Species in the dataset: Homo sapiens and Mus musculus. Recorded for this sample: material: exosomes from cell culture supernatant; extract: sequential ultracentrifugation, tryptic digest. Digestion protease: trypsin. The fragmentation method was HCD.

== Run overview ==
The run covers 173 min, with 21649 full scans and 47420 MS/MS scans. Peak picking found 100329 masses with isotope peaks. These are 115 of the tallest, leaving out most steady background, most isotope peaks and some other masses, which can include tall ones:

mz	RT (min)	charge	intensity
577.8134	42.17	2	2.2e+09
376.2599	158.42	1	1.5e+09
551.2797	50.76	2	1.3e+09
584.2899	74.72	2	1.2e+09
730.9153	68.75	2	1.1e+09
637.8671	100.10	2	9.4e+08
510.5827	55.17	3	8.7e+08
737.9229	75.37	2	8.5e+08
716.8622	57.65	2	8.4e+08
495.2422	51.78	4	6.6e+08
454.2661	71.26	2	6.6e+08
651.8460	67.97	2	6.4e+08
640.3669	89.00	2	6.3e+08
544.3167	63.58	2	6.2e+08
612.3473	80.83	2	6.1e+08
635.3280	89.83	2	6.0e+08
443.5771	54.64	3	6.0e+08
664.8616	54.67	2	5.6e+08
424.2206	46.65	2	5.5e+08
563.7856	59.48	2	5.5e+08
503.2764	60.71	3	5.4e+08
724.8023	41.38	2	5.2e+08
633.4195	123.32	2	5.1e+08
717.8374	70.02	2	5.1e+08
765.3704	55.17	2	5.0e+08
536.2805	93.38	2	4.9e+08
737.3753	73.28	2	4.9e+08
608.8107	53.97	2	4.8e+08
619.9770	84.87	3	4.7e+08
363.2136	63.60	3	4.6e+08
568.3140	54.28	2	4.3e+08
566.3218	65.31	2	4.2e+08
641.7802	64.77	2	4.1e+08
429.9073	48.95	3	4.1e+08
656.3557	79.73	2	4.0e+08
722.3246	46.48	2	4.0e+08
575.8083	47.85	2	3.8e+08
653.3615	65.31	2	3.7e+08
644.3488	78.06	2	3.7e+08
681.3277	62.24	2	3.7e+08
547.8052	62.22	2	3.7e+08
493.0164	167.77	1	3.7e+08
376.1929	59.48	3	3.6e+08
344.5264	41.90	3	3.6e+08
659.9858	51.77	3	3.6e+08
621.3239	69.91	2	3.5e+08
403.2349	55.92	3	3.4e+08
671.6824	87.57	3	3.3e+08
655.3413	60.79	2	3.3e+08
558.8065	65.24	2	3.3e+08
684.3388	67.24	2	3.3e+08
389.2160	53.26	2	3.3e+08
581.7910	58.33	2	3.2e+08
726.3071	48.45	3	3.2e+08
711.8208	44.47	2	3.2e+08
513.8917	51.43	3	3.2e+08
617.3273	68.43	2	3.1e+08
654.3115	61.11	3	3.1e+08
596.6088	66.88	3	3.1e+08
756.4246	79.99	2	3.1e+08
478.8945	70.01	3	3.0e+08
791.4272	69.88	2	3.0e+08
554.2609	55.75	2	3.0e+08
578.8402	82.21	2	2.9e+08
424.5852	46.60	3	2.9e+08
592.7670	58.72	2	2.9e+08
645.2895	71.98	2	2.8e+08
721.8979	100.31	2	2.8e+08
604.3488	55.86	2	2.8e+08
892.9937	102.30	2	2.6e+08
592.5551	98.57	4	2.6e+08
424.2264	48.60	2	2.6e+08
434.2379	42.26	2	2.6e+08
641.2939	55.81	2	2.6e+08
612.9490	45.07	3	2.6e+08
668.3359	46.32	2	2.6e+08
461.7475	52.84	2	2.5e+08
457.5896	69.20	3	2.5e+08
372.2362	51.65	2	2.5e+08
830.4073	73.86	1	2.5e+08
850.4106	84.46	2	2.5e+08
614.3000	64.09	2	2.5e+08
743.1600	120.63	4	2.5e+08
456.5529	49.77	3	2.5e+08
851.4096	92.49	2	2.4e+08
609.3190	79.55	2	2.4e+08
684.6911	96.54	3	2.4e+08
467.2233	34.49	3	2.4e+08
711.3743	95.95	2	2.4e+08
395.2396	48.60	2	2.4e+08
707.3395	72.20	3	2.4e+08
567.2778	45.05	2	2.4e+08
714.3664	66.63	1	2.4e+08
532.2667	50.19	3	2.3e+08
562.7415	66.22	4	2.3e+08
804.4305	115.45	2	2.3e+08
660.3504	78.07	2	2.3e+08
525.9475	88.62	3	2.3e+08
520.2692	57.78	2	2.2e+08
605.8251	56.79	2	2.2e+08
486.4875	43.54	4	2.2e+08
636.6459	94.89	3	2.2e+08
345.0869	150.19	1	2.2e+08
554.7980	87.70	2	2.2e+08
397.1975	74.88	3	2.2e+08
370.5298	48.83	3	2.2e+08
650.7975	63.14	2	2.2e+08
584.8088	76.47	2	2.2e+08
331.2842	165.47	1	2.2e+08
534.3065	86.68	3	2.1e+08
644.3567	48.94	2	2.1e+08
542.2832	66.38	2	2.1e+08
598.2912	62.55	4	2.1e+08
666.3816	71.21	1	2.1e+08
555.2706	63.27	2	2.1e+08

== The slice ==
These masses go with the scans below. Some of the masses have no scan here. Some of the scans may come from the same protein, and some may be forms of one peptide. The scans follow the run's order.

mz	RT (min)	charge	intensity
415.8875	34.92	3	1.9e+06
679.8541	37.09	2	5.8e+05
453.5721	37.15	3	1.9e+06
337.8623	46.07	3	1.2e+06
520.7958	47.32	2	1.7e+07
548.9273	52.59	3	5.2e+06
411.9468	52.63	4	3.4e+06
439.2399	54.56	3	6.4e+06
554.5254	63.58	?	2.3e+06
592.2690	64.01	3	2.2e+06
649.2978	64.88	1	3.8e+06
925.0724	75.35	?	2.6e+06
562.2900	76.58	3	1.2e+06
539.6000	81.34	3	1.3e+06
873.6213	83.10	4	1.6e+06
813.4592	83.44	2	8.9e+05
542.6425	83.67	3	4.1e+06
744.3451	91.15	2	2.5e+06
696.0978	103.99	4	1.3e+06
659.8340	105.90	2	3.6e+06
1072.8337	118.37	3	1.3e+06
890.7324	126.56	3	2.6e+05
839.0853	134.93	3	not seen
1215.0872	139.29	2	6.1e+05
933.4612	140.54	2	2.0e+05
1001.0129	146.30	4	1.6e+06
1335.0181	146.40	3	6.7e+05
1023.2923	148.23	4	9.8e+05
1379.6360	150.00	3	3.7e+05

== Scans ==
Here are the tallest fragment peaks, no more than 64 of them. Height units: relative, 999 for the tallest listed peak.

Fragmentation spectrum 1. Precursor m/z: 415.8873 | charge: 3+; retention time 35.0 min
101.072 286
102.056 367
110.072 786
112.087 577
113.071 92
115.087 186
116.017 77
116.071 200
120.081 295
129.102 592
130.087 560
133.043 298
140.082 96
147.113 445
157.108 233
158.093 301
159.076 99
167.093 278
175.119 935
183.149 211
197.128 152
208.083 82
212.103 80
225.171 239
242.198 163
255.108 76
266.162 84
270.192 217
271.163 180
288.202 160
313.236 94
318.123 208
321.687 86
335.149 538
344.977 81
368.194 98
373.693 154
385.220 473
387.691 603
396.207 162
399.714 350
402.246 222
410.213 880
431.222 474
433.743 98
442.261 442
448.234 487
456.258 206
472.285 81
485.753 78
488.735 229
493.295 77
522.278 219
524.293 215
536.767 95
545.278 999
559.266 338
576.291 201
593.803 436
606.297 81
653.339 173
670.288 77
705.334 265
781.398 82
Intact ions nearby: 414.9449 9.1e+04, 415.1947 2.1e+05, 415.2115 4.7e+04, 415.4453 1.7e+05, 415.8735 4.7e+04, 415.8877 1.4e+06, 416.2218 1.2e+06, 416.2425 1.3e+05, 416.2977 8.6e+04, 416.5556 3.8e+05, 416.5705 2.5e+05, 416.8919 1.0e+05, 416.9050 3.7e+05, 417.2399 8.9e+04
Peptide call: RLDREQLC(cam)R 99%
Marked peaks: 101.07 [immonium Q]; 102.06 [immonium E]; 112.09 [immonium R-NH3]; 133.04 [immonium C(cam)]; 157.11 [y1-H2O+]; 158.09 [y1-NH3+]; 175.12 [y1+]; 242.20 [a2+]; 270.19 [b2+]; 271.16 [b4++]; 318.12 [y2-NH3+]; 335.15 [y2+]; 368.19 [b3-NH3+]; 385.22 [b3+]; 399.71 [b6++]; 410.21 [precursor-NH3+++]; 431.22 [y6++]; 448.23 [y3+]; 456.26 [b7++]; 488.74 [y7++]; 524.29 [b4-NH3+]; 536.77 [y8-NH3++]; 545.28 [y8++]; 559.27 [y4-NH3+]; 576.29 [y4+]; 653.34 [b5-NH3+]; 705.33 [y5+]; 781.40 [b6-NH3+]

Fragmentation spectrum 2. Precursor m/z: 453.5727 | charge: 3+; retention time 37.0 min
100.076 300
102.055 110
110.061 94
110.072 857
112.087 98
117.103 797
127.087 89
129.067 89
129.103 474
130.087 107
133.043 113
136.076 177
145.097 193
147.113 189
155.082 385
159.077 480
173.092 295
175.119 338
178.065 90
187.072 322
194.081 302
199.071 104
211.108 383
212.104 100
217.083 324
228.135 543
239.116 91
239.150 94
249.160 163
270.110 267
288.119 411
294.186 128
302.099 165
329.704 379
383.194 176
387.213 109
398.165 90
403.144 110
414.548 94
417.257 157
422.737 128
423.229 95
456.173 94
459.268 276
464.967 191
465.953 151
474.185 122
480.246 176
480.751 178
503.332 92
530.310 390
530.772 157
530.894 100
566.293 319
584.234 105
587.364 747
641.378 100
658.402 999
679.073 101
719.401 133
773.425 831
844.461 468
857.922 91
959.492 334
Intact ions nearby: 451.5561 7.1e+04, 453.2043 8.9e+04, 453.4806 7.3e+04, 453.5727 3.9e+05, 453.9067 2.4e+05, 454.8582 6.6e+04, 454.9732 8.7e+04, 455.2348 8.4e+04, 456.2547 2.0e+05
Peptide call: VQATDADAGLNRK 99%
Marked peaks: 112.09 [immonium R-NH3]; 129.10 [y1-H2O+]; 130.09 [y1-NH3+]; 147.11 [y1+]; 211.11 [b2-NH3+]; 228.14 [b2+]; 270.11 [internal ATD-H2O]; 288.12 [internal ATD]; 294.19 [y5++]; 302.10 [internal DAD]; 329.70 [y6++]; 383.19 [b4-NH3+]; 387.21 [y7++]; 403.14 [internal TDAD]; 417.26 [y3+]; 422.74 [y8++]; 480.25 [y9++]; 480.75 [y9++ 13C]; 530.77 [y10++]; 566.29 [y11++]; 587.36 [y5+]; 641.38 [y6-NH3+]; 658.40 [y6+]; 773.43 [y7+]; 844.46 [y8+]; 959.49 [y9+]

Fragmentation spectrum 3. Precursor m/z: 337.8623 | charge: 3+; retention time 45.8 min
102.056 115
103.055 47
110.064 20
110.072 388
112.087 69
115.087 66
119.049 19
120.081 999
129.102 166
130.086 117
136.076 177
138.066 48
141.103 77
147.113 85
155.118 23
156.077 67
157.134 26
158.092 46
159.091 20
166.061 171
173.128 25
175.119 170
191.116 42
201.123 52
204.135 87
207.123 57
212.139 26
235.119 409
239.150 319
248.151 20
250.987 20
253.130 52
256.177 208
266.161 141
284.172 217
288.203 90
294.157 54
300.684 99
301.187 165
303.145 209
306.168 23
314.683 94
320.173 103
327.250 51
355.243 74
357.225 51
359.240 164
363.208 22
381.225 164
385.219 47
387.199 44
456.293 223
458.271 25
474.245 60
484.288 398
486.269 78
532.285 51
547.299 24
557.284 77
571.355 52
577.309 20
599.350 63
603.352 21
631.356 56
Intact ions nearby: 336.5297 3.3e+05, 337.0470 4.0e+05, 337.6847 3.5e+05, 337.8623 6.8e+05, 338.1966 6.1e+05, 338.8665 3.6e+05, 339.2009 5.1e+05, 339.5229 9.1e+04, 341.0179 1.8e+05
Peptide call: VRVEFPHK 99%
Marked peaks: 102.06 [immonium E]; 110.07 [immonium H]; 112.09 [immonium R-NH3]; 120.08 [b2-NH3++]; 129.10 [y1-H2O+]; 130.09 [y1-NH3+]; 147.11 [y1+]; 191.12 [y3++]; 207.12 [internal PH-CO]; 235.12 [internal PH]; 239.15 [b2-NH3+]; 256.18 [b2+]; 266.16 [y2-H2O+]; 284.17 [y2+]; 327.25 [a3+]; 355.24 [b3+]; 381.23 [y3+]; 385.22 [internal RVE]; 456.29 [a4+]; 484.29 [b4+]; 532.29 [internal RVEF]; 631.36 [b5+]

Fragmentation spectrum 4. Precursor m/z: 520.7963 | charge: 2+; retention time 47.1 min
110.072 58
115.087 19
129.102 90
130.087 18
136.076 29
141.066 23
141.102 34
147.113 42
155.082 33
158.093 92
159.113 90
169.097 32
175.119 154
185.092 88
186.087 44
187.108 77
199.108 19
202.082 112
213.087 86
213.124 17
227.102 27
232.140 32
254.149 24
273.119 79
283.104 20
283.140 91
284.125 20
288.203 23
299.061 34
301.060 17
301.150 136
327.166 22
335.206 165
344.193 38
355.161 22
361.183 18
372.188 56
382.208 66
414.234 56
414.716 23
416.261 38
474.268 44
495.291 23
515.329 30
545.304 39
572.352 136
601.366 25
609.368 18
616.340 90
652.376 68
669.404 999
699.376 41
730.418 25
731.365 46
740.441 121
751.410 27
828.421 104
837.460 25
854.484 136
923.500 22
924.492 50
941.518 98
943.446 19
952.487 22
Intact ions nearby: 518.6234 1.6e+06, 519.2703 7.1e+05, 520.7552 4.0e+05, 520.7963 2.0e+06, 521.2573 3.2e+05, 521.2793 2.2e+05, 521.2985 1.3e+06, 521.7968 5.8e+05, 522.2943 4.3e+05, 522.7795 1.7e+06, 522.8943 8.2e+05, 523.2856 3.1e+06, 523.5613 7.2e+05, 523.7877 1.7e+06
Peptide call: VSNAPGVQIR 99%
Marked peaks: 155.08 [internal PG]; 158.09 [y1-NH3+]; 159.11 [a2+]; 169.10 [b2-H2O+]; 175.12 [y1+]; 186.09 [internal NA]; 187.11 [b2+]; 202.08 [internal SN]; 254.15 [internal PGV]; 273.12 [internal SNA]; 283.14 [b3-H2O+]; 284.13 [b3-NH3+]; 288.20 [y2+]; 301.15 [b3+]; 335.21 [y6++]; 344.19 [a4+]; 355.16 [b4-NH3+]; 372.19 [b4+]; 382.21 [internal PGVQ]; 416.26 [y3+]; 495.29 [internal PGVQI]; 515.33 [y4+]; 572.35 [y5+]; 652.38 [y6-NH3+]; 669.40 [y6+]; 740.44 [y7+]; 837.46 [y8-NH3+]; 854.48 [y8+]; 923.50 [y9-H2O+]; 924.49 [y9-NH3+]; 941.52 [y9+]

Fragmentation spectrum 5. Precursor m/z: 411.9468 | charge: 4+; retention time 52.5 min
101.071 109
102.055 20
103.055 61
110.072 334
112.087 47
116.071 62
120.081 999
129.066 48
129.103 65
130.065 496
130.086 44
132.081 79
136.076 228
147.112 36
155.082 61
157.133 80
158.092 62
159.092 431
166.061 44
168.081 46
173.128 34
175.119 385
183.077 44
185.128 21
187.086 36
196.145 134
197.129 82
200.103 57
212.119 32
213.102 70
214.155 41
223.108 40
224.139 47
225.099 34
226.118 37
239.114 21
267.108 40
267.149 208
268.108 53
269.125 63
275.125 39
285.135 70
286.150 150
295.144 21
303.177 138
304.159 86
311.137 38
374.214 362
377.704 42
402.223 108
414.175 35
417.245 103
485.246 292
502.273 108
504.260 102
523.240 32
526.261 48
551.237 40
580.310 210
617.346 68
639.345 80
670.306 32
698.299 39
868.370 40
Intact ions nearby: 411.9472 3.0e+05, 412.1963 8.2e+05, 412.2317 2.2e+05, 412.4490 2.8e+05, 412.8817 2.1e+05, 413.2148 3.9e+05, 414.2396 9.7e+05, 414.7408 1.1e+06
Peptide call: FFEHHSTWAQAQR 99%
Marked peaks: 101.07 [immonium Q]; 102.06 [immonium E]; 110.07 [immonium H]; 112.09 [immonium R-NH3]; 120.08 [immonium F]; 158.09 [y1-NH3+]; 159.09 [immonium W]; 175.12 [y1+]; 200.10 [internal AQ]; 225.10 [internal HS]; 239.11 [internal EH-CO]; 267.11 [internal EH]; 267.15 [a2+]; 275.13 [internal HH]; 286.15 [y2-NH3+]; 295.14 [b2+]; 303.18 [y2+]; 374.21 [y3+]; 414.18 [internal FEH]; 485.25 [y4-NH3+]; 502.27 [y4+]; 551.24 [internal FEHH]; 670.31 [a5+]; 698.30 [b5+]; 868.37 [b7-H2O+]

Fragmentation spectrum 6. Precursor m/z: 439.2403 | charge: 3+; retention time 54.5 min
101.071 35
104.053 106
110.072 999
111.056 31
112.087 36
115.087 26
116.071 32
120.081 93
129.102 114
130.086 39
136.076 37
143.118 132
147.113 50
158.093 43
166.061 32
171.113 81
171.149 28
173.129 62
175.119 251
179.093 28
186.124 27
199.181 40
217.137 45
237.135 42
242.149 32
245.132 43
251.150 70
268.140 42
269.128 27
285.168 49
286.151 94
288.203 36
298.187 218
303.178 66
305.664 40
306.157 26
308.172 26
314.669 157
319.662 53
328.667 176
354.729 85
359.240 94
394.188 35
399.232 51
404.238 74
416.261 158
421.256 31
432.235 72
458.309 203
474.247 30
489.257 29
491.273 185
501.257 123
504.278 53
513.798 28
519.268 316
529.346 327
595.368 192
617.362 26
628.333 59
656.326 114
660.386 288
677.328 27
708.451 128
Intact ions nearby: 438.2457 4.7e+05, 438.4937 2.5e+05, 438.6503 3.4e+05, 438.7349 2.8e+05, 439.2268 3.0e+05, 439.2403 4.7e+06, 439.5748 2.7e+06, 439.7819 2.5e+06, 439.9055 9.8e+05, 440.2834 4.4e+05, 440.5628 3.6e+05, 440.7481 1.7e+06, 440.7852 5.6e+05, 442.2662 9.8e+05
Peptide call: RAGFSHMLIQR 99%
Marked peaks: 101.07 [immonium Q]; 104.05 [immonium M]; 110.07 [immonium H]; 112.09 [immonium R-NH3]; 120.08 [immonium F]; 158.09 [y1-NH3+]; 175.12 [y1+]; 217.14 [internal ML-CO]; 242.15 [internal IQ]; 245.13 [internal ML]; 268.14 [b3-NH3+]; 285.17 [b3+]; 286.15 [y2-NH3+]; 303.18 [y2+]; 319.66 [b6-H2O++]; 328.67 [b6++]; 394.19 [b7++]; 404.24 [a4+]; 416.26 [y3+]; 432.24 [b4+]; 491.27 [a5+]; 501.26 [b5-H2O+]; 519.27 [b5+]; 529.35 [y4+]; 628.33 [a6+]; 656.33 [b6+]; 660.39 [y5+]

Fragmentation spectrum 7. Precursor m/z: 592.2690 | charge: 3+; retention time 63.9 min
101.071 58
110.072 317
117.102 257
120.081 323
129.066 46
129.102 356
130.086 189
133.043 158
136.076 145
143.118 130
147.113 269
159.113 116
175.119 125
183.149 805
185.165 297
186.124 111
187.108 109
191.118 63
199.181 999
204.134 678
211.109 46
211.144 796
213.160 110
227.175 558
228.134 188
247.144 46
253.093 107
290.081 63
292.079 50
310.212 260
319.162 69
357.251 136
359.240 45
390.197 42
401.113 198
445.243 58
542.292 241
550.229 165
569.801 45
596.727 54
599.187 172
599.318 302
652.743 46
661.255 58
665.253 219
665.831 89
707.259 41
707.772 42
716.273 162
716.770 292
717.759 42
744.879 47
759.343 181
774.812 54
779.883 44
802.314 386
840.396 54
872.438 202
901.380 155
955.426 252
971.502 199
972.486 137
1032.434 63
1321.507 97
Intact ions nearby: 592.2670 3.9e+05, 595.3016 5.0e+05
Peptide call: LLVQEC(cam)MVHDC(cam)ADGK 99%
Marked peaks: 101.07 [immonium Q]; 110.07 [immonium H]; 129.10 [y1-H2O+]; 130.09 [y1-NH3+]; 133.04 [immonium C(cam)]; 147.11 [y1+]; 185.17 [internal LV-CO]; 186.12 [y2-H2O+]; 187.11 [y2-NH3+]; 199.18 [a2+]; 204.13 [y2+]; 213.16 [internal LV]; 227.18 [b2+]; 228.13 [internal VQ]; 253.09 [internal HD]; 290.08 [internal EC(cam)]; 292.08 [internal C(cam)M]; 319.16 [y3+]; 390.20 [y4+]; 550.23 [y5+]; 596.73 [y10++]; 652.74 [y11-NH3++]; 661.26 [y11++]; 665.25 [y6+]; 716.27 [y12-H2O++]; 716.77 [y12-NH3++]; 774.81 [y13++]; 802.31 [y7+]; 901.38 [y8+]; 1032.43 [y9+]; 1321.51 [y11+]

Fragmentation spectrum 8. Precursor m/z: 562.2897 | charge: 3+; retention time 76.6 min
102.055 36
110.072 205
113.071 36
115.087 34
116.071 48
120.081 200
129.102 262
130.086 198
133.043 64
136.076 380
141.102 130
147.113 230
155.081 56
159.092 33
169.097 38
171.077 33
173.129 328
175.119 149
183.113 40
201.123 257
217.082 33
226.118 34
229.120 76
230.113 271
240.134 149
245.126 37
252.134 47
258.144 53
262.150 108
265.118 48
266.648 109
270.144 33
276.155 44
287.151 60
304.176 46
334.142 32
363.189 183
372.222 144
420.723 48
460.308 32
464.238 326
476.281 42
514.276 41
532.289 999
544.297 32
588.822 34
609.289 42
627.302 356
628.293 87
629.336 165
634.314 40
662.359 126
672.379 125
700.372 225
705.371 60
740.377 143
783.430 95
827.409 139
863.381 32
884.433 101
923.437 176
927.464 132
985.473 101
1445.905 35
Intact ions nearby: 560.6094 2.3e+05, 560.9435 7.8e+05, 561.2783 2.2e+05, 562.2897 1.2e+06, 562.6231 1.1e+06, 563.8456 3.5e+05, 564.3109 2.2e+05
Peptide call: FRLDPATGSLYTSEK 99%
Marked peaks: 102.06 [immonium E]; 120.08 [immonium F]; 129.10 [y1-H2O+]; 130.09 [y1-NH3+]; 136.08 [immonium Y]; 141.10 [internal PA-CO]; 147.11 [y1+]; 169.10 [internal PA]; 173.13 [internal SL-CO]; 183.11 [internal SL-H2O]; 201.12 [internal SL]; 217.08 [internal SE]; 229.12 [internal LD]; 230.11 [internal ATG]; 252.13 [internal PAT-H2O]; 258.14 [y2-H2O+]; 265.12 [internal YT]; 266.65 [b4++]; 270.14 [internal PAT]; 276.16 [y2+]; 287.15 [b2-NH3+]; 304.18 [b2+]; 363.19 [y3+]; 420.72 [b8-H2O++]; 464.24 [y4+]; 514.28 [b4-H2O+]; 532.29 [b4+]; 609.29 [y5-H2O+]; 627.30 [y5+]; 629.34 [b5+]; 672.38 [a6+]; 700.37 [b6+]; 740.38 [y6+]; 783.43 [b7-H2O+]; 827.41 [y7+]; 884.43 [y8+]; 927.46 [b9-H2O+]; 985.47 [y9+]

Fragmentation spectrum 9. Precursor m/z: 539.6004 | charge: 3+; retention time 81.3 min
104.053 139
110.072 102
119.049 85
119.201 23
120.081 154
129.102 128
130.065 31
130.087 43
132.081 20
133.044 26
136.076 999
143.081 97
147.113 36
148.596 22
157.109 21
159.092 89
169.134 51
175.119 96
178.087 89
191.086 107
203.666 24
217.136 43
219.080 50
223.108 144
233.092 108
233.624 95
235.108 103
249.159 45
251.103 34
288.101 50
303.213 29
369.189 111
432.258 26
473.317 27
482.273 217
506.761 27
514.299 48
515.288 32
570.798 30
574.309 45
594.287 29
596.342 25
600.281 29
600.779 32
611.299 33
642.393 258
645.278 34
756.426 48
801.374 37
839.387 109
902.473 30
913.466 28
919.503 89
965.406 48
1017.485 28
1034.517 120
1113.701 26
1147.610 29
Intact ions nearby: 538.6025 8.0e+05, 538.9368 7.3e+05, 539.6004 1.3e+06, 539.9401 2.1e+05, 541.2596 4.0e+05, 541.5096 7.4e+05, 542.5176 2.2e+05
Peptide call: YSSMIDYNPLERK picked at isotope +1 99%
Marked peaks: 104.05 [immonium M]; 129.10 [y1-H2O+]; 130.09 [y1-NH3+]; 136.08 [immonium Y]; 147.11 [y1+]; 191.09 [internal SM-CO]; 219.08 [internal SM]; 223.11 [a2+]; 233.09 [b2-H2O+]; 251.10 [b2+]; 303.21 [y2+]; 432.26 [y3+]; 574.31 [y9++]; 642.39 [y5+]; 902.47 [y7-NH3+]; 919.50 [y7+]; 1034.52 [y8+]; 1147.61 [y9+]

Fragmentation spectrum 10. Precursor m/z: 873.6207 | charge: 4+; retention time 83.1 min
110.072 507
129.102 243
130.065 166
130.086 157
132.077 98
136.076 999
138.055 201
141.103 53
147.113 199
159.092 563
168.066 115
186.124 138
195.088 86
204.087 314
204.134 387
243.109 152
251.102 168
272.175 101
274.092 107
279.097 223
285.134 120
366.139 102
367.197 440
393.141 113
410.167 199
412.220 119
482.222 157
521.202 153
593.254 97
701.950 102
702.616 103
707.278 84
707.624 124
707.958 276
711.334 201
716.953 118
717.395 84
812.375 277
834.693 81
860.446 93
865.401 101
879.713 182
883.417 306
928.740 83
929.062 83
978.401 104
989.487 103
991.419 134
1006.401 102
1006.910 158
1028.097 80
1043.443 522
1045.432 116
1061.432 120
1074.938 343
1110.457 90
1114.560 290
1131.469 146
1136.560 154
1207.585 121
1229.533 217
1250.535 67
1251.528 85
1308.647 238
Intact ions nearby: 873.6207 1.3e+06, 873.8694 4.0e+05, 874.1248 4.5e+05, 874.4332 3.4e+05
Peptide call: YDNQWFHGC(cam)TSTGREDGHLWC(cam)ATTQDYGK picked at isotope +1 99%
Marked peaks: 110.07 [immonium H]; 129.10 [y1-H2O+]; 130.09 [y1-NH3+]; 136.08 [immonium Y]; 147.11 [y1+]; 159.09 [immonium W]; 186.12 [y2-H2O+]; 195.09 [internal HG]; 204.13 [y2+]; 243.11 [internal NQ]; 251.10 [a2+]; 279.10 [b2+]; 285.13 [internal FH]; 367.20 [y3+]; 393.14 [b3+]; 482.22 [y4+]; 521.20 [b4+]; 593.25 [y5-NH3+]; 707.28 [b5+]; 711.33 [y6+]; 716.95 [b18+++]; 812.38 [y7+]; 865.40 [y8-H2O+]; 879.71 [y23+++]; 883.42 [y8+]; 928.74 [y24+++]; 991.42 [b7+]; 1006.40 [b17++]; 1006.91 [b17++ 13C]; 1043.44 [y9+]; 1074.94 [b18++]; 1131.47 [b19++]; 1229.53 [y10+]; 1250.54 [y22++]

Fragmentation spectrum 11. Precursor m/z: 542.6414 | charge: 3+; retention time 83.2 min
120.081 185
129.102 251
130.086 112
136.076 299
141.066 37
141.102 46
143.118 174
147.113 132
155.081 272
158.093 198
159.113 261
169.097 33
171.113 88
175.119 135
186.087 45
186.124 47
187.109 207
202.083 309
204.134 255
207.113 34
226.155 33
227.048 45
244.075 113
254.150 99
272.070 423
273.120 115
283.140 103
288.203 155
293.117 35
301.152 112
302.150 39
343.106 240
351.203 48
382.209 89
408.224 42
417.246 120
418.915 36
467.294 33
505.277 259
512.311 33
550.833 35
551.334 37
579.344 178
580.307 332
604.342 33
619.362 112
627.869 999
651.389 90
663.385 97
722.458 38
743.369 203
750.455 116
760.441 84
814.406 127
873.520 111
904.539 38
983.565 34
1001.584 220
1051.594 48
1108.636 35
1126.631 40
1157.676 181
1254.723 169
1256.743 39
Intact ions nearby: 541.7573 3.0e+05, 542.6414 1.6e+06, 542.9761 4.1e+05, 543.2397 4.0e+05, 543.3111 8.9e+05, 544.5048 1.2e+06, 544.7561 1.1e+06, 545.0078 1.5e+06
Relative to scan 4, the neutral mass is about 585.32 Da heavier. The peaks in common include that scan's b2+ and b3+. Shifted by that mass: that scan's y1+ to 760.44 (y7+ here), y2+ to 873.52 (y8+ here), y3+ to 1001.58 (y9+ here), y5+ to 1157.68 (y11+ here), y6+ to 1254.72 (y12+ here).
Peptide call: VSNAPGVQIRVPGFGK 99%
Marked peaks: 120.08 [immonium F]; 129.10 [y1-H2O+]; 130.09 [y1-NH3+]; 147.11 [y1+]; 155.08 [internal PG]; 158.09 [internal NA-CO]; 159.11 [a2+]; 169.10 [b2-H2O+]; 186.09 [internal NA]; 186.12 [y2-H2O+]; 187.11 [b2+]; 202.08 [internal SN]; 204.13 [y2+]; 254.15 [internal PGV]; 273.12 [internal SNA]; 283.14 [b3-H2O+]; 301.15 [b3+]; 302.15 [internal PGF]; 351.20 [y3+]; 382.21 [internal PGVQ]; 408.22 [y4+]; 505.28 [y5+]; 550.83 [y10++]; 551.33 [y10++ 13C]; 579.34 [y11++]; 604.34 [y6+]; 619.36 [y12-NH3++]; 627.87 [y12++]; 651.39 [internal PGVQIR]; 663.39 [y13++]; 760.44 [y7+]; 873.52 [y8+]; 1001.58 [y9+]; 1157.68 [y11+]; 1254.72 [y12+]

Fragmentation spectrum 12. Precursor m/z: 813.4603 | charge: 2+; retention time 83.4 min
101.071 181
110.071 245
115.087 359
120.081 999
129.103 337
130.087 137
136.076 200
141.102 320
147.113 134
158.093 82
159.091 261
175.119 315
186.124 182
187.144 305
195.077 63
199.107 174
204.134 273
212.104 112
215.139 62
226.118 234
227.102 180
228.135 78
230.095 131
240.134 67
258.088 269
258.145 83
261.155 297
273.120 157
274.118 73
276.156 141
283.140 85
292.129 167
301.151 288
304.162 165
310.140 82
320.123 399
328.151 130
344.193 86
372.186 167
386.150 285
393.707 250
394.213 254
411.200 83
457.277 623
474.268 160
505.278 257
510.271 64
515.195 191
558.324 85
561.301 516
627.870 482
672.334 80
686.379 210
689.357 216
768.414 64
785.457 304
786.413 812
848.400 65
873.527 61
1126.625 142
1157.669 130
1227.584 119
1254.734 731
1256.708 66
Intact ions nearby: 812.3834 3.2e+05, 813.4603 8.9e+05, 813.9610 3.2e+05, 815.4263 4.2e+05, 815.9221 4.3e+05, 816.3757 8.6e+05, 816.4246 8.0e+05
The same neutral mass as scan 11, in a different charge state and at about the same time. Recurring here: that scan's b3+, y1+, y2+, y5+, y8+, y11+, y12+ and y12++.
Peptide call: VSNAPGVQIRVPGFGK 90%
Marked peaks: 101.07 [immonium Q]; 120.08 [immonium F]; 129.10 [y1-H2O+]; 130.09 [y1-NH3+]; 147.11 [y1+]; 186.12 [y2-H2O+]; 204.13 [y2+]; 226.12 [internal APG]; 273.12 [internal SNA]; 283.14 [b3-H2O+]; 301.15 [b3+]; 344.19 [a4+]; 372.19 [b4+]; 505.28 [y5+]; 627.87 [y12++]; 873.53 [y8+]; 1157.67 [y11+]; 1254.73 [y12+]

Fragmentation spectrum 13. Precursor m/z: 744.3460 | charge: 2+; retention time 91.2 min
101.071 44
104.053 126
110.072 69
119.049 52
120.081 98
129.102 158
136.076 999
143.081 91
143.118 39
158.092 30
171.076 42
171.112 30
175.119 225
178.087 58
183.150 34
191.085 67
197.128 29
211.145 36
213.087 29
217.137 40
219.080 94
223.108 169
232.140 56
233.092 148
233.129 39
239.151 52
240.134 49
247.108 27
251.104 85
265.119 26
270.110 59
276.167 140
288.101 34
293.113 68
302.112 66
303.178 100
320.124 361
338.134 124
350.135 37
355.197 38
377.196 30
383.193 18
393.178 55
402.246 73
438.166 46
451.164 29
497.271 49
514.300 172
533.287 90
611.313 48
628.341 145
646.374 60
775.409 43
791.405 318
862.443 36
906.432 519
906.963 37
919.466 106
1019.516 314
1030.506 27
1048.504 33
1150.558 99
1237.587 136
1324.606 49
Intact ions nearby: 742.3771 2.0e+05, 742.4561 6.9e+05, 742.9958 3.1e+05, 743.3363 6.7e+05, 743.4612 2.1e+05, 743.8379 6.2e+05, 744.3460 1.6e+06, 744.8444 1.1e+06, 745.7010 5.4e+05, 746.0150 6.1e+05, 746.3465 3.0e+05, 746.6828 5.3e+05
Peptide call: YSSMIDYNPLER 99%
Marked peaks: 104.05 [immonium M]; 136.08 [immonium Y]; 158.09 [y1-NH3+]; 175.12 [y1+]; 183.15 [internal PL-CO]; 191.09 [internal SM-CO]; 211.15 [internal PL]; 219.08 [internal SM]; 223.11 [a2+]; 233.09 [b2-H2O+]; 251.10 [b2+]; 320.12 [b3-H2O+]; 338.13 [b3+]; 451.16 [b4-H2O+]; 497.27 [y4-NH3+]; 514.30 [y4+]; 611.31 [y5-NH3+]; 628.34 [y5+]; 791.41 [y6+]; 906.43 [y7+]; 1019.52 [y8+]; 1150.56 [y9+]; 1237.59 [y10+]

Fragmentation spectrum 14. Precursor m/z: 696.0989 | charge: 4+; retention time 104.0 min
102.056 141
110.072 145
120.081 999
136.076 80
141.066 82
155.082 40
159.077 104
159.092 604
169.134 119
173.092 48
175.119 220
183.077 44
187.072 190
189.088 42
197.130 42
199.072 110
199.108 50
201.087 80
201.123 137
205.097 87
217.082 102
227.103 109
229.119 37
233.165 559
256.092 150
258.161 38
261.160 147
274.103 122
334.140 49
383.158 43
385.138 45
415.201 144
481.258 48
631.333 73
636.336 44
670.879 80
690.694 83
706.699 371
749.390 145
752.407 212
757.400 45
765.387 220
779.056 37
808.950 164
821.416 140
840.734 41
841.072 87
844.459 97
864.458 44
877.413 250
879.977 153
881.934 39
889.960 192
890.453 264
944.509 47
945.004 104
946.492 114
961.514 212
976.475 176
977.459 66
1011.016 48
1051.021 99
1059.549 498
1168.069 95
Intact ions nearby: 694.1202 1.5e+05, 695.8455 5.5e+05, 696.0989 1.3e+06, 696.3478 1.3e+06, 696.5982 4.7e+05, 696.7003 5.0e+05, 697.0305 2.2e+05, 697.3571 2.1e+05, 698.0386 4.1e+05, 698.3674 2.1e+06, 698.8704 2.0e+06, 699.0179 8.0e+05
Peptide call: IFGESEPEIHEQHWFWIGLNRR picked at isotope +1 90%
Marked peaks: 102.06 [immonium E]; 110.07 [immonium H]; 120.08 [immonium F]; 159.08 [internal GE-CO]; 159.09 [immonium W]; 175.12 [y1+]; 187.07 [internal GE]; 189.09 [internal ES-CO]; 199.07 [internal ES-H2O]; 199.11 [internal EP-CO]; 205.10 [internal FG]; 217.08 [internal ES]; 227.10 [internal EP]; 233.17 [a2+]; 256.09 [internal GES-H2O]; 261.16 [b2+]; 274.10 [internal GES]; 334.14 [internal FGE]; 631.33 [y14+++]; 706.70 [y16+++]; 821.42 [y12++]; 840.73 [y20+++]; 841.07 [y20+++ 13C]; 889.96 [y13++]; 946.49 [y14++]; 1011.02 [y15++]; 1051.02 [y16-NH3++]; 1059.55 [y16++]

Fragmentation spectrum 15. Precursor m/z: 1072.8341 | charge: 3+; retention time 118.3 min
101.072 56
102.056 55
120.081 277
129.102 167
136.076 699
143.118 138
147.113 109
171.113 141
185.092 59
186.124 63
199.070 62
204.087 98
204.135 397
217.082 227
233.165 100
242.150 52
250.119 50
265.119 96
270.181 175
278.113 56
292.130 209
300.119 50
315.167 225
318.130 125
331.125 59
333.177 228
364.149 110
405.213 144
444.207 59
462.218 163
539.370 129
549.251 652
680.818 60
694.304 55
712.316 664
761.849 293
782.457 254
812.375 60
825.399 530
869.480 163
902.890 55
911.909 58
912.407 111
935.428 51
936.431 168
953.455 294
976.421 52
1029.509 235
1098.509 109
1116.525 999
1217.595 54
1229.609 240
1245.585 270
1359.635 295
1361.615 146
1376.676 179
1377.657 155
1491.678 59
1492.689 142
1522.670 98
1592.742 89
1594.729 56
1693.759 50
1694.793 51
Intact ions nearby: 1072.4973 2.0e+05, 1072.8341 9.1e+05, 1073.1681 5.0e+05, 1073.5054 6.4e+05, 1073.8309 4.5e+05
Peptide call: GLVLRNESC(cam)SENYTTDFIYQLYSEEGK picked at isotope +1 99%
Marked peaks: 101.07 [immonium Q]; 102.06 [immonium E]; 120.08 [immonium F]; 129.10 [y1-H2O+]; 136.08 [immonium Y]; 143.12 [a2+]; 147.11 [y1+]; 171.11 [b2+]; 186.12 [y2-H2O+]; 199.07 [internal ES-H2O]; 204.14 [y2+]; 217.08 [internal ES]; 242.15 [internal QL]; 250.12 [internal NY-CO]; 265.12 [internal YT]; 270.18 [b3+]; 278.11 [internal NY]; 292.13 [internal YQ]; 300.12 [internal TTD-H2O]; 315.17 [y3-H2O+]; 318.13 [internal TTD]; 331.13 [internal NES]; 333.18 [y3+]; 364.15 [internal TDF]; 405.21 [internal IYQ]; 444.21 [y4-H2O+]; 462.22 [y4+]; 539.37 [b5+]; 549.25 [y5+]; 694.30 [y6-H2O+]; 712.32 [y6+]; 761.85 [b13++]; 782.46 [b7+]; 812.38 [b14++]; 825.40 [y7+]; 869.48 [b8+]; 911.91 [b16-NH3++]; 912.41 [b16-NH3++ 13C]; 936.43 [y8-NH3+]; 953.46 [y8+]; 1029.51 [b9+]; 1098.51 [y9-H2O+]; 1217.60 [a11+]; 1229.61 [y10+]; 1245.59 [b11+]; 1359.64 [b12+]; 1376.68 [y11+]; 1377.66 [b23++]; 1491.68 [y12+]; 1492.69 [y12+ 13C]; 1522.67 [b13+]; 1592.74 [y13+]

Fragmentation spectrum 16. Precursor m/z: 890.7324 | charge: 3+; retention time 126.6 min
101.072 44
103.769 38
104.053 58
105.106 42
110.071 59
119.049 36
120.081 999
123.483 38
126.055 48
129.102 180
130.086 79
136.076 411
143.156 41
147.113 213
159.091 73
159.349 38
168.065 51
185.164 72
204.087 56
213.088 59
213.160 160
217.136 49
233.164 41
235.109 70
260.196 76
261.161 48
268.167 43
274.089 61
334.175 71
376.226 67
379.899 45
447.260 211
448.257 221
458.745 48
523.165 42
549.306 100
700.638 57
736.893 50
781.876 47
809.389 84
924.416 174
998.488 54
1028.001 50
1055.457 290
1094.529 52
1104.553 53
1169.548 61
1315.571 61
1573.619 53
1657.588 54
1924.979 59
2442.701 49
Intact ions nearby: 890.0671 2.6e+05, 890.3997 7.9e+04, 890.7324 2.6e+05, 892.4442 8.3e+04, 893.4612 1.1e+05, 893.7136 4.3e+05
Peptide call: LVYAVSGGNEDSC(cam)FMIDMETGMLK picked at isotope +3 70% / LVYAVSGGN(deam)EDSC(cam)FMIDMETGMLK picked at isotope +2 15%
A deamidated peptide is hard to tell from a heavier isotope of the unmodified one.
Marked peaks (top candidate): 104.05 [immonium M]; 120.08 [immonium F]; 129.10 [y1-H2O+]; 130.09 [y1-NH3+]; 136.08 [immonium Y]; 147.11 [y1+]; 185.16 [a2+]; 213.16 [b2+]; 235.11 [internal YA]; 260.20 [y2+]; 334.18 [internal VYA]; 376.23 [b3+]; 447.26 [b4+]; 448.26 [y4+]; 549.31 [y5+]; 809.39 [y7+]; 924.42 [y8+]

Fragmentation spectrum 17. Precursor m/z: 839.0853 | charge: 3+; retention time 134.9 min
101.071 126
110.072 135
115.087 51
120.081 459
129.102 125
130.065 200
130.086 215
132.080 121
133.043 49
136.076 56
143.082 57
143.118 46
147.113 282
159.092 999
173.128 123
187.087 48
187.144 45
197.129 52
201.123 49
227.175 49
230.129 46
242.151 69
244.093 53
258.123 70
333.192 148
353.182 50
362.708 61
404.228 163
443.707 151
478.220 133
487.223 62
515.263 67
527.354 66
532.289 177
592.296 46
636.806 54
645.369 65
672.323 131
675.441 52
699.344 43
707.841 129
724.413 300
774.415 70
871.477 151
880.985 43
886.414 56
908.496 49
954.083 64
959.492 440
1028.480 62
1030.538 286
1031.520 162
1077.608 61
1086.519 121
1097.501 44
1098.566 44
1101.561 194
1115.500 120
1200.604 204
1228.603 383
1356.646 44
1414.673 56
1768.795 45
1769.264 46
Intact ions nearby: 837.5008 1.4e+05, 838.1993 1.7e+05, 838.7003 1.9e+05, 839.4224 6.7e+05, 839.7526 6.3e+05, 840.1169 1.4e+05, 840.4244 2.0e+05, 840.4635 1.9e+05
Peptide call: AAPGDRTMLDSLWAAGQELQAWK 99%
Marked peaks: 101.07 [immonium Q]; 115.09 [a2+]; 129.10 [y1-H2O+]; 130.09 [y1-NH3+]; 143.08 [b2+]; 147.11 [y1+]; 159.09 [immonium W]; 173.13 [internal SL-CO]; 201.12 [internal SL]; 230.13 [internal WA-CO]; 242.15 [internal LQ]; 258.12 [internal WA]; 333.19 [y2+]; 404.23 [y3+]; 515.26 [y4-NH3+]; 532.29 [y4+]; 645.37 [y5+]; 707.84 [b13++]; 774.42 [y6+]; 959.49 [y8+]; 1028.48 [b10+]; 1030.54 [y9+]; 1097.50 [b11-H2O+]; 1101.56 [y10+]; 1115.50 [b11+]; 1200.60 [a12+]; 1228.60 [b12+]; 1414.67 [b13+]

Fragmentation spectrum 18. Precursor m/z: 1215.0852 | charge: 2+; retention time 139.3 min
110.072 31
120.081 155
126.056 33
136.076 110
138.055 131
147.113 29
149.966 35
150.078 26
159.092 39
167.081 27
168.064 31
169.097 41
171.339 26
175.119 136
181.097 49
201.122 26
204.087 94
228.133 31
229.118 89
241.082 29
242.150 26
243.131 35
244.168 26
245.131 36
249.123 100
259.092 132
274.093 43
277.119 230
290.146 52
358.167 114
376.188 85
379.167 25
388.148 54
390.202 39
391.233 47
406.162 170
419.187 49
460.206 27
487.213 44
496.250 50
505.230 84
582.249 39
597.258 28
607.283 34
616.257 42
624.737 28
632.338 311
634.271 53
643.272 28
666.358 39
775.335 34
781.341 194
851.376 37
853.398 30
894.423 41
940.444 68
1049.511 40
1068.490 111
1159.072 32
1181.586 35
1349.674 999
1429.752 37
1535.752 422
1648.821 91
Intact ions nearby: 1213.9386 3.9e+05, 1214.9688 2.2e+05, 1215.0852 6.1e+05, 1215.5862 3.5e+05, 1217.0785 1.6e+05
Peptide call: EFVEEFIWPAIQSSALYEDR 99%
Marked peaks: 120.08 [immonium F]; 136.08 [immonium Y]; 159.09 [immonium W]; 169.10 [internal PA]; 175.12 [y1+]; 201.12 [internal VE-CO]; 229.12 [internal VE]; 241.08 [internal EE-H2O]; 242.15 [internal IQ]; 249.12 [a2+]; 259.09 [internal EE]; 277.12 [b2+]; 290.15 [y2+]; 376.19 [b3+]; 388.15 [internal EEF-H2O]; 390.20 [internal EFI]; 406.16 [internal EEF]; 419.19 [y3+]; 487.21 [b4-H2O+]; 505.23 [b4+]; 582.25 [y4+]; 616.26 [b5-H2O+]; 634.27 [b5+]; 781.34 [b6+]; 853.40 [y7+]; 894.42 [b7+]; 940.44 [y8+]; 1068.49 [y9+]; 1181.59 [y10+]; 1349.67 [y12+]; 1535.75 [y13+]; 1648.82 [y14+]

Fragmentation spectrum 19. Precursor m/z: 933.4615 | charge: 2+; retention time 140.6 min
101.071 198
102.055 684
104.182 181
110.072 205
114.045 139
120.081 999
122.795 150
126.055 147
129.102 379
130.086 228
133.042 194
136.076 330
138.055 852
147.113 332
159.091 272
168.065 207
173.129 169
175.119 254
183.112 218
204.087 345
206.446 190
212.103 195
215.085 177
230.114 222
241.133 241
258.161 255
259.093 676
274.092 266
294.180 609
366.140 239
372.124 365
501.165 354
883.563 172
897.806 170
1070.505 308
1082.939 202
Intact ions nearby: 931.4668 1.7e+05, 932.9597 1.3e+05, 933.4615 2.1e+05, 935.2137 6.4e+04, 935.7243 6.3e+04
Peptide call: no peptide assigned

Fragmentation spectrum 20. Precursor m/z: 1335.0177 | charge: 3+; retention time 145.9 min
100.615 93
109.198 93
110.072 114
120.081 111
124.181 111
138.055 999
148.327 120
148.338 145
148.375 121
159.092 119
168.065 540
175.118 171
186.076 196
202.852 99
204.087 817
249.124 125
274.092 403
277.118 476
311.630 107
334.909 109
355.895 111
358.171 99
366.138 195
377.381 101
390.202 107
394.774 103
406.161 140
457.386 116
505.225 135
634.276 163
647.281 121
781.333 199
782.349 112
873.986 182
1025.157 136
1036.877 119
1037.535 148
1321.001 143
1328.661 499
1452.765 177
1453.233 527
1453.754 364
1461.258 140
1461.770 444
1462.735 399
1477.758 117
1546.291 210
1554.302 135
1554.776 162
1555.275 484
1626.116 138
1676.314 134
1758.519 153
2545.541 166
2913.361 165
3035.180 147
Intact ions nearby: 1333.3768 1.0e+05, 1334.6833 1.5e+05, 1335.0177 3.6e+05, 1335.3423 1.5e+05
Peptide call: EFVEEFIWPAIQSSALYEDRYLLGTSLARPC(cam)IAR picked at isotope +2 60%
Marked peaks: 120.08 [immonium F]; 159.09 [immonium W]; 175.12 [y1+]; 249.12 [a2+]; 277.12 [b2+]; 358.17 [b3-H2O+]; 390.20 [internal EFI]; 406.16 [internal EEF]; 505.23 [b4+]; 634.28 [b5+]; 781.33 [b6+]; 873.99 [y15++]; 1328.66 [precursor-NH3+++]; 1452.77 [y26-NH3++]; 1461.26 [y26++]; 1461.77 [y26++ 13C]; 1554.30 [y27++]

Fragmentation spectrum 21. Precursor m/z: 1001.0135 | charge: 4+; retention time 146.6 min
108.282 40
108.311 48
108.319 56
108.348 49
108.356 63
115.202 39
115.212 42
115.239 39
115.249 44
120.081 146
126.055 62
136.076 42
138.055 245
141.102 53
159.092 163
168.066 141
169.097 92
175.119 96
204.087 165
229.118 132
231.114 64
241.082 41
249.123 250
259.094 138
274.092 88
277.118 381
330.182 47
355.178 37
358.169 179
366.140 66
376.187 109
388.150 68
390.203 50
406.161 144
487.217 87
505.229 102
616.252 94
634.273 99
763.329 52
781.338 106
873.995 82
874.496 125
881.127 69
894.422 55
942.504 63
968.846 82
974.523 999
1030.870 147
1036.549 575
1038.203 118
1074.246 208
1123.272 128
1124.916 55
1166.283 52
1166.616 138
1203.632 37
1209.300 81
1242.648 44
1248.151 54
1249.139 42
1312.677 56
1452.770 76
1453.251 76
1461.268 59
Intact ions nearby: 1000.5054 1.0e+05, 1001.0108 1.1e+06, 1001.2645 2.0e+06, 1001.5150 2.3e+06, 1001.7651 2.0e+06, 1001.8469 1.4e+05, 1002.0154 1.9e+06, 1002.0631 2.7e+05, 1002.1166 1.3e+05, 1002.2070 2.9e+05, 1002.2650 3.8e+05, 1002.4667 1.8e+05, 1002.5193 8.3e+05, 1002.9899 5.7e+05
Compared with scan 18, this peptide measures about 1571.87 Da heavier. The peaks in common include scan 18's b2+, b3+, b4+, b5+, b6+, b7+ and y1+.
Peptide call: EFVEEFIWPAIQSSALYEDRYLLGTSLARPC(cam)IAR 90%
Marked peaks: 120.08 [immonium F]; 136.08 [immonium Y]; 141.10 [internal PA-CO]; 159.09 [immonium W]; 169.10 [internal PA]; 175.12 [y1+]; 229.12 [internal VE]; 241.08 [internal EE-H2O]; 249.12 [a2+]; 259.09 [internal EE]; 277.12 [b2+]; 355.18 [internal WPA]; 358.17 [b3-H2O+]; 376.19 [b3+]; 388.15 [internal EEF-H2O]; 390.20 [internal EFI]; 406.16 [internal EEF]; 487.22 [b4-H2O+]; 505.23 [b4+]; 616.25 [b5-H2O+]; 634.27 [b5+]; 763.33 [b6-H2O+]; 781.34 [b6+]; 874.00 [y15++]; 874.50 [y15++ 13C]; 894.42 [b7+]; 974.52 [y26+++]; 1036.55 [y27+++]; 1074.25 [y28+++]; 1123.27 [y29+++]; 1166.28 [y30+++]; 1166.62 [y30+++ 13C]; 1209.30 [y31+++]; 1248.15 [y22-NH3++]; 1452.77 [y26-NH3++]; 1461.27 [y26++]

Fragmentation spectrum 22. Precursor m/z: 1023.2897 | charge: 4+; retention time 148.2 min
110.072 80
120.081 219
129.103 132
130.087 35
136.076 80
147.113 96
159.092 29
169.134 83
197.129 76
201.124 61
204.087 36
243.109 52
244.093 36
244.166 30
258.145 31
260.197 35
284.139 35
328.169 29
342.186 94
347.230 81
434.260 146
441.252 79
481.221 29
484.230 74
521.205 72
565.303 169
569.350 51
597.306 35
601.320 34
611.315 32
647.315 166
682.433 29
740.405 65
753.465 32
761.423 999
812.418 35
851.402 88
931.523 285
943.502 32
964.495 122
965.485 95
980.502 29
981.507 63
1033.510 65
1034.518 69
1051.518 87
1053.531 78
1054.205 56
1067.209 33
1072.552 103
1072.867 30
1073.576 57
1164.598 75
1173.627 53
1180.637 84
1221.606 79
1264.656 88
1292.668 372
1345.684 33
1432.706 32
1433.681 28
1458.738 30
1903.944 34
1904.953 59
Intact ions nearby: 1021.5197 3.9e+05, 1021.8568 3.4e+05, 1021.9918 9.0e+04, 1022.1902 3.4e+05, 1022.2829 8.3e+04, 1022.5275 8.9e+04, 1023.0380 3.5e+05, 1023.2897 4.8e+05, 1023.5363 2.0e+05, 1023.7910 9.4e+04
Peptide call: DRFIDGFISLGAPWGGSIKPMLVLASGDNQGIPIMSSIK picked at isotope +2 80% / DRFIDGFISLGAPWGGSIKPMLVLASGDN(deam)QGIPIMSSIK picked at isotope +1 10%
A deamidated peptide is hard to tell from a heavier isotope of the unmodified one.
Marked peaks (top candidate): 120.08 [immonium F]; 129.10 [y1-H2O+]; 130.09 [y1-NH3+]; 147.11 [y1+]; 159.09 [immonium W]; 258.15 [internal SLG]; 260.20 [y2+]; 342.19 [internal PML]; 347.23 [y3+]; 434.26 [y4+]; 441.25 [internal PMLV]; 565.30 [y5+]; 611.32 [b11++]; 647.32 [b5+]; 851.40 [b7+]; 964.50 [b8+]; 1033.51 [b9-H2O+]; 1034.52 [b9-H2O+ 13C]; 1051.52 [b9+]; 1164.60 [b10+]; 1221.61 [b11+]; 1292.67 [b12+]

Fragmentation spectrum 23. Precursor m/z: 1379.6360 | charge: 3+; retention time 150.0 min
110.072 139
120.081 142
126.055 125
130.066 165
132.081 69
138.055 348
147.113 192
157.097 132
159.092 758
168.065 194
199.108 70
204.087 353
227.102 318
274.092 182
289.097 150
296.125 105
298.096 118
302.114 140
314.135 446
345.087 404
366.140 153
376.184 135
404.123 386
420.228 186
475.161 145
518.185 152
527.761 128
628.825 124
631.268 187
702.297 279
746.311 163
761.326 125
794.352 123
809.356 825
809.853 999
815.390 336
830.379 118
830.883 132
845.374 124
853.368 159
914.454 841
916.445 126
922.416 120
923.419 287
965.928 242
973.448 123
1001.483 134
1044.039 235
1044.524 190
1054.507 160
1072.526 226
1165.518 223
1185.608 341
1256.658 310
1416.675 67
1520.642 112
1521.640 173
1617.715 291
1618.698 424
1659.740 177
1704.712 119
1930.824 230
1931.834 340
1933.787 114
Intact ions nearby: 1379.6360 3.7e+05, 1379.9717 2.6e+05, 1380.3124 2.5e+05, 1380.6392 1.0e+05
Peptide call: HC(cam)GYLALVSALAC(cam)GADWVFLPESPPEEGWEEQMC(cam)VK picked at isotope +1 99%
Marked peaks: 110.07 [immonium H]; 120.08 [immonium F]; 147.11 [y1+]; 159.09 [immonium W]; 199.11 [internal PE-CO]; 227.10 [internal PE]; 289.10 [internal AC(cam)G]; 296.13 [internal PES-H2O]; 298.10 [b2+]; 302.11 [internal DW]; 314.14 [internal PES]; 404.12 [internal C(cam)GAD]; 518.19 [b4+]; 527.76 [b10-H2O++]; 628.83 [b12++]; 631.27 [b5+]; 702.30 [b6+]; 761.33 [y12++]; 794.35 [y6+]; 809.85 [y13++]; 815.39 [b7+]; 830.38 [b16++]; 830.88 [b16++ 13C]; 853.37 [y14++]; 914.45 [b8+]; 923.42 [b17++]; 1001.48 [b9+]; 1044.52 [a10+]; 1054.51 [b10-H2O+]; 1072.53 [b10+]; 1185.61 [b11+]; 1256.66 [b12+]; 1416.68 [b13+]; 1521.64 [y12+]; 1618.70 [y13+]; 1659.74 [b16+]; 1931.83 [y16+]

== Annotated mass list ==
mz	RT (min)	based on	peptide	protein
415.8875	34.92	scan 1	RLDREQLC(cam)R	PCDH12
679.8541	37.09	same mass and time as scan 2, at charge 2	VQATDADAGLNRK	FAT1
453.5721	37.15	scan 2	VQATDADAGLNRK	FAT1
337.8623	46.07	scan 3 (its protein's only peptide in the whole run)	VRVEFPHK	C3P1 (rests on one peptide)
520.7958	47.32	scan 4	VSNAPGVQIR	LCAT
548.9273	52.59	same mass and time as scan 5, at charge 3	FFEHHSTWAQAQR	MRC2
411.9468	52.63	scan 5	FFEHHSTWAQAQR	MRC2
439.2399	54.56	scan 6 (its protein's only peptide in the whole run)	RAGFSHMLIQR	Man2a1 (rests on one peptide)
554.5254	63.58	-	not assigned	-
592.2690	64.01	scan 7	LLVQEC(cam)MVHDC(cam)ADGK	PLAU
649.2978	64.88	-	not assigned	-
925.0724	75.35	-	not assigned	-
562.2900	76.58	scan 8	FRLDPATGSLYTSEK	FAT1
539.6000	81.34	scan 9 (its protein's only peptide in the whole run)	YSSMIDYNPLERK picked at isotope +1	Myoc (rests on one peptide)
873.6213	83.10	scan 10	YDNQWFHGC(cam)TSTGREDGHLWC(cam)ATTQDYGK picked at isotope +1	MRC2
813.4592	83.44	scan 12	VSNAPGVQIRVPGFGK	LCAT
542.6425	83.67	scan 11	VSNAPGVQIRVPGFGK	LCAT
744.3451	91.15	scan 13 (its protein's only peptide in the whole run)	YSSMIDYNPLER	Myoc (rests on one peptide)
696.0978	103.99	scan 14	IFGESEPEIHEQHWFWIGLNRR picked at isotope +1	MRC2
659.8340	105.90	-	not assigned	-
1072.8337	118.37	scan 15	GLVLRNESC(cam)SENYTTDFIYQLYSEEGK picked at isotope +1	PFKP
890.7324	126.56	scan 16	LVYAVSGGNEDSC(cam)FMIDMETGMLK picked at isotope +3 (uncertain)	FAT1
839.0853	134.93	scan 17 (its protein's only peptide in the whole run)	AAPGDRTMLDSLWAAGQELQAWK	TKFC (rests on one peptide)
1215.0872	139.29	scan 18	EFVEEFIWPAIQSSALYEDR	ASS1
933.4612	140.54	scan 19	not assigned	-
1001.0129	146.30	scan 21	EFVEEFIWPAIQSSALYEDRYLLGTSLARPC(cam)IAR	ASS1
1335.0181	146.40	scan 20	EFVEEFIWPAIQSSALYEDRYLLGTSLARPC(cam)IAR picked at isotope +2 (uncertain)	ASS1, if the peptide is right
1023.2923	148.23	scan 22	DRFIDGFISLGAPWGGSIKPMLVLASGDNQGIPIMSSIK picked at isotope +2 (uncertain)	LCAT
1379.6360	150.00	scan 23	HC(cam)GYLALVSALAC(cam)GADWVFLPESPPEEGWEEQMC(cam)VK picked at isotope +1	PFKP

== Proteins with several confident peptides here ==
- Scans 2, 8 and 16: 3 peptides of Protocadherin Fat 1 (FAT1, Q14517). These scans cover residues 752-775, 1505-1519 and 3147-3159 of its 4588 residues.
- Scans 4, 11, 12 and 22: 3 peptides of Phosphatidylcholine-sterol acyltransferase (LCAT, P04180). These scans cover residues 114-129 and 224-262 of its 440 residues.
- Scans 5, 10 and 14: 3 peptides of C-type mannose receptor 2 (MRC2, Q9UBG0). These scans cover residues 193-221, 730-751 and 839-851 of its 1479 residues.
- Scans 9 and 13: 2 peptides of Myocilin (Myoc, O70624, Mus musculus). These scans cover residues 459-471 of its 490 residues.
- Scans 15 and 23: 2 peptides of ATP-dependent 6-phosphofructokinase, platelet type (PFKP, Q01813). These scans cover residues 220-255 and 633-659 of its 784 residues.
- Scans 18 and 21: 2 peptides of Argininosuccinate synthase (ASS1, P00966). These scans cover residues 67-100 of its 412 residues. Scan 20 may belong here too.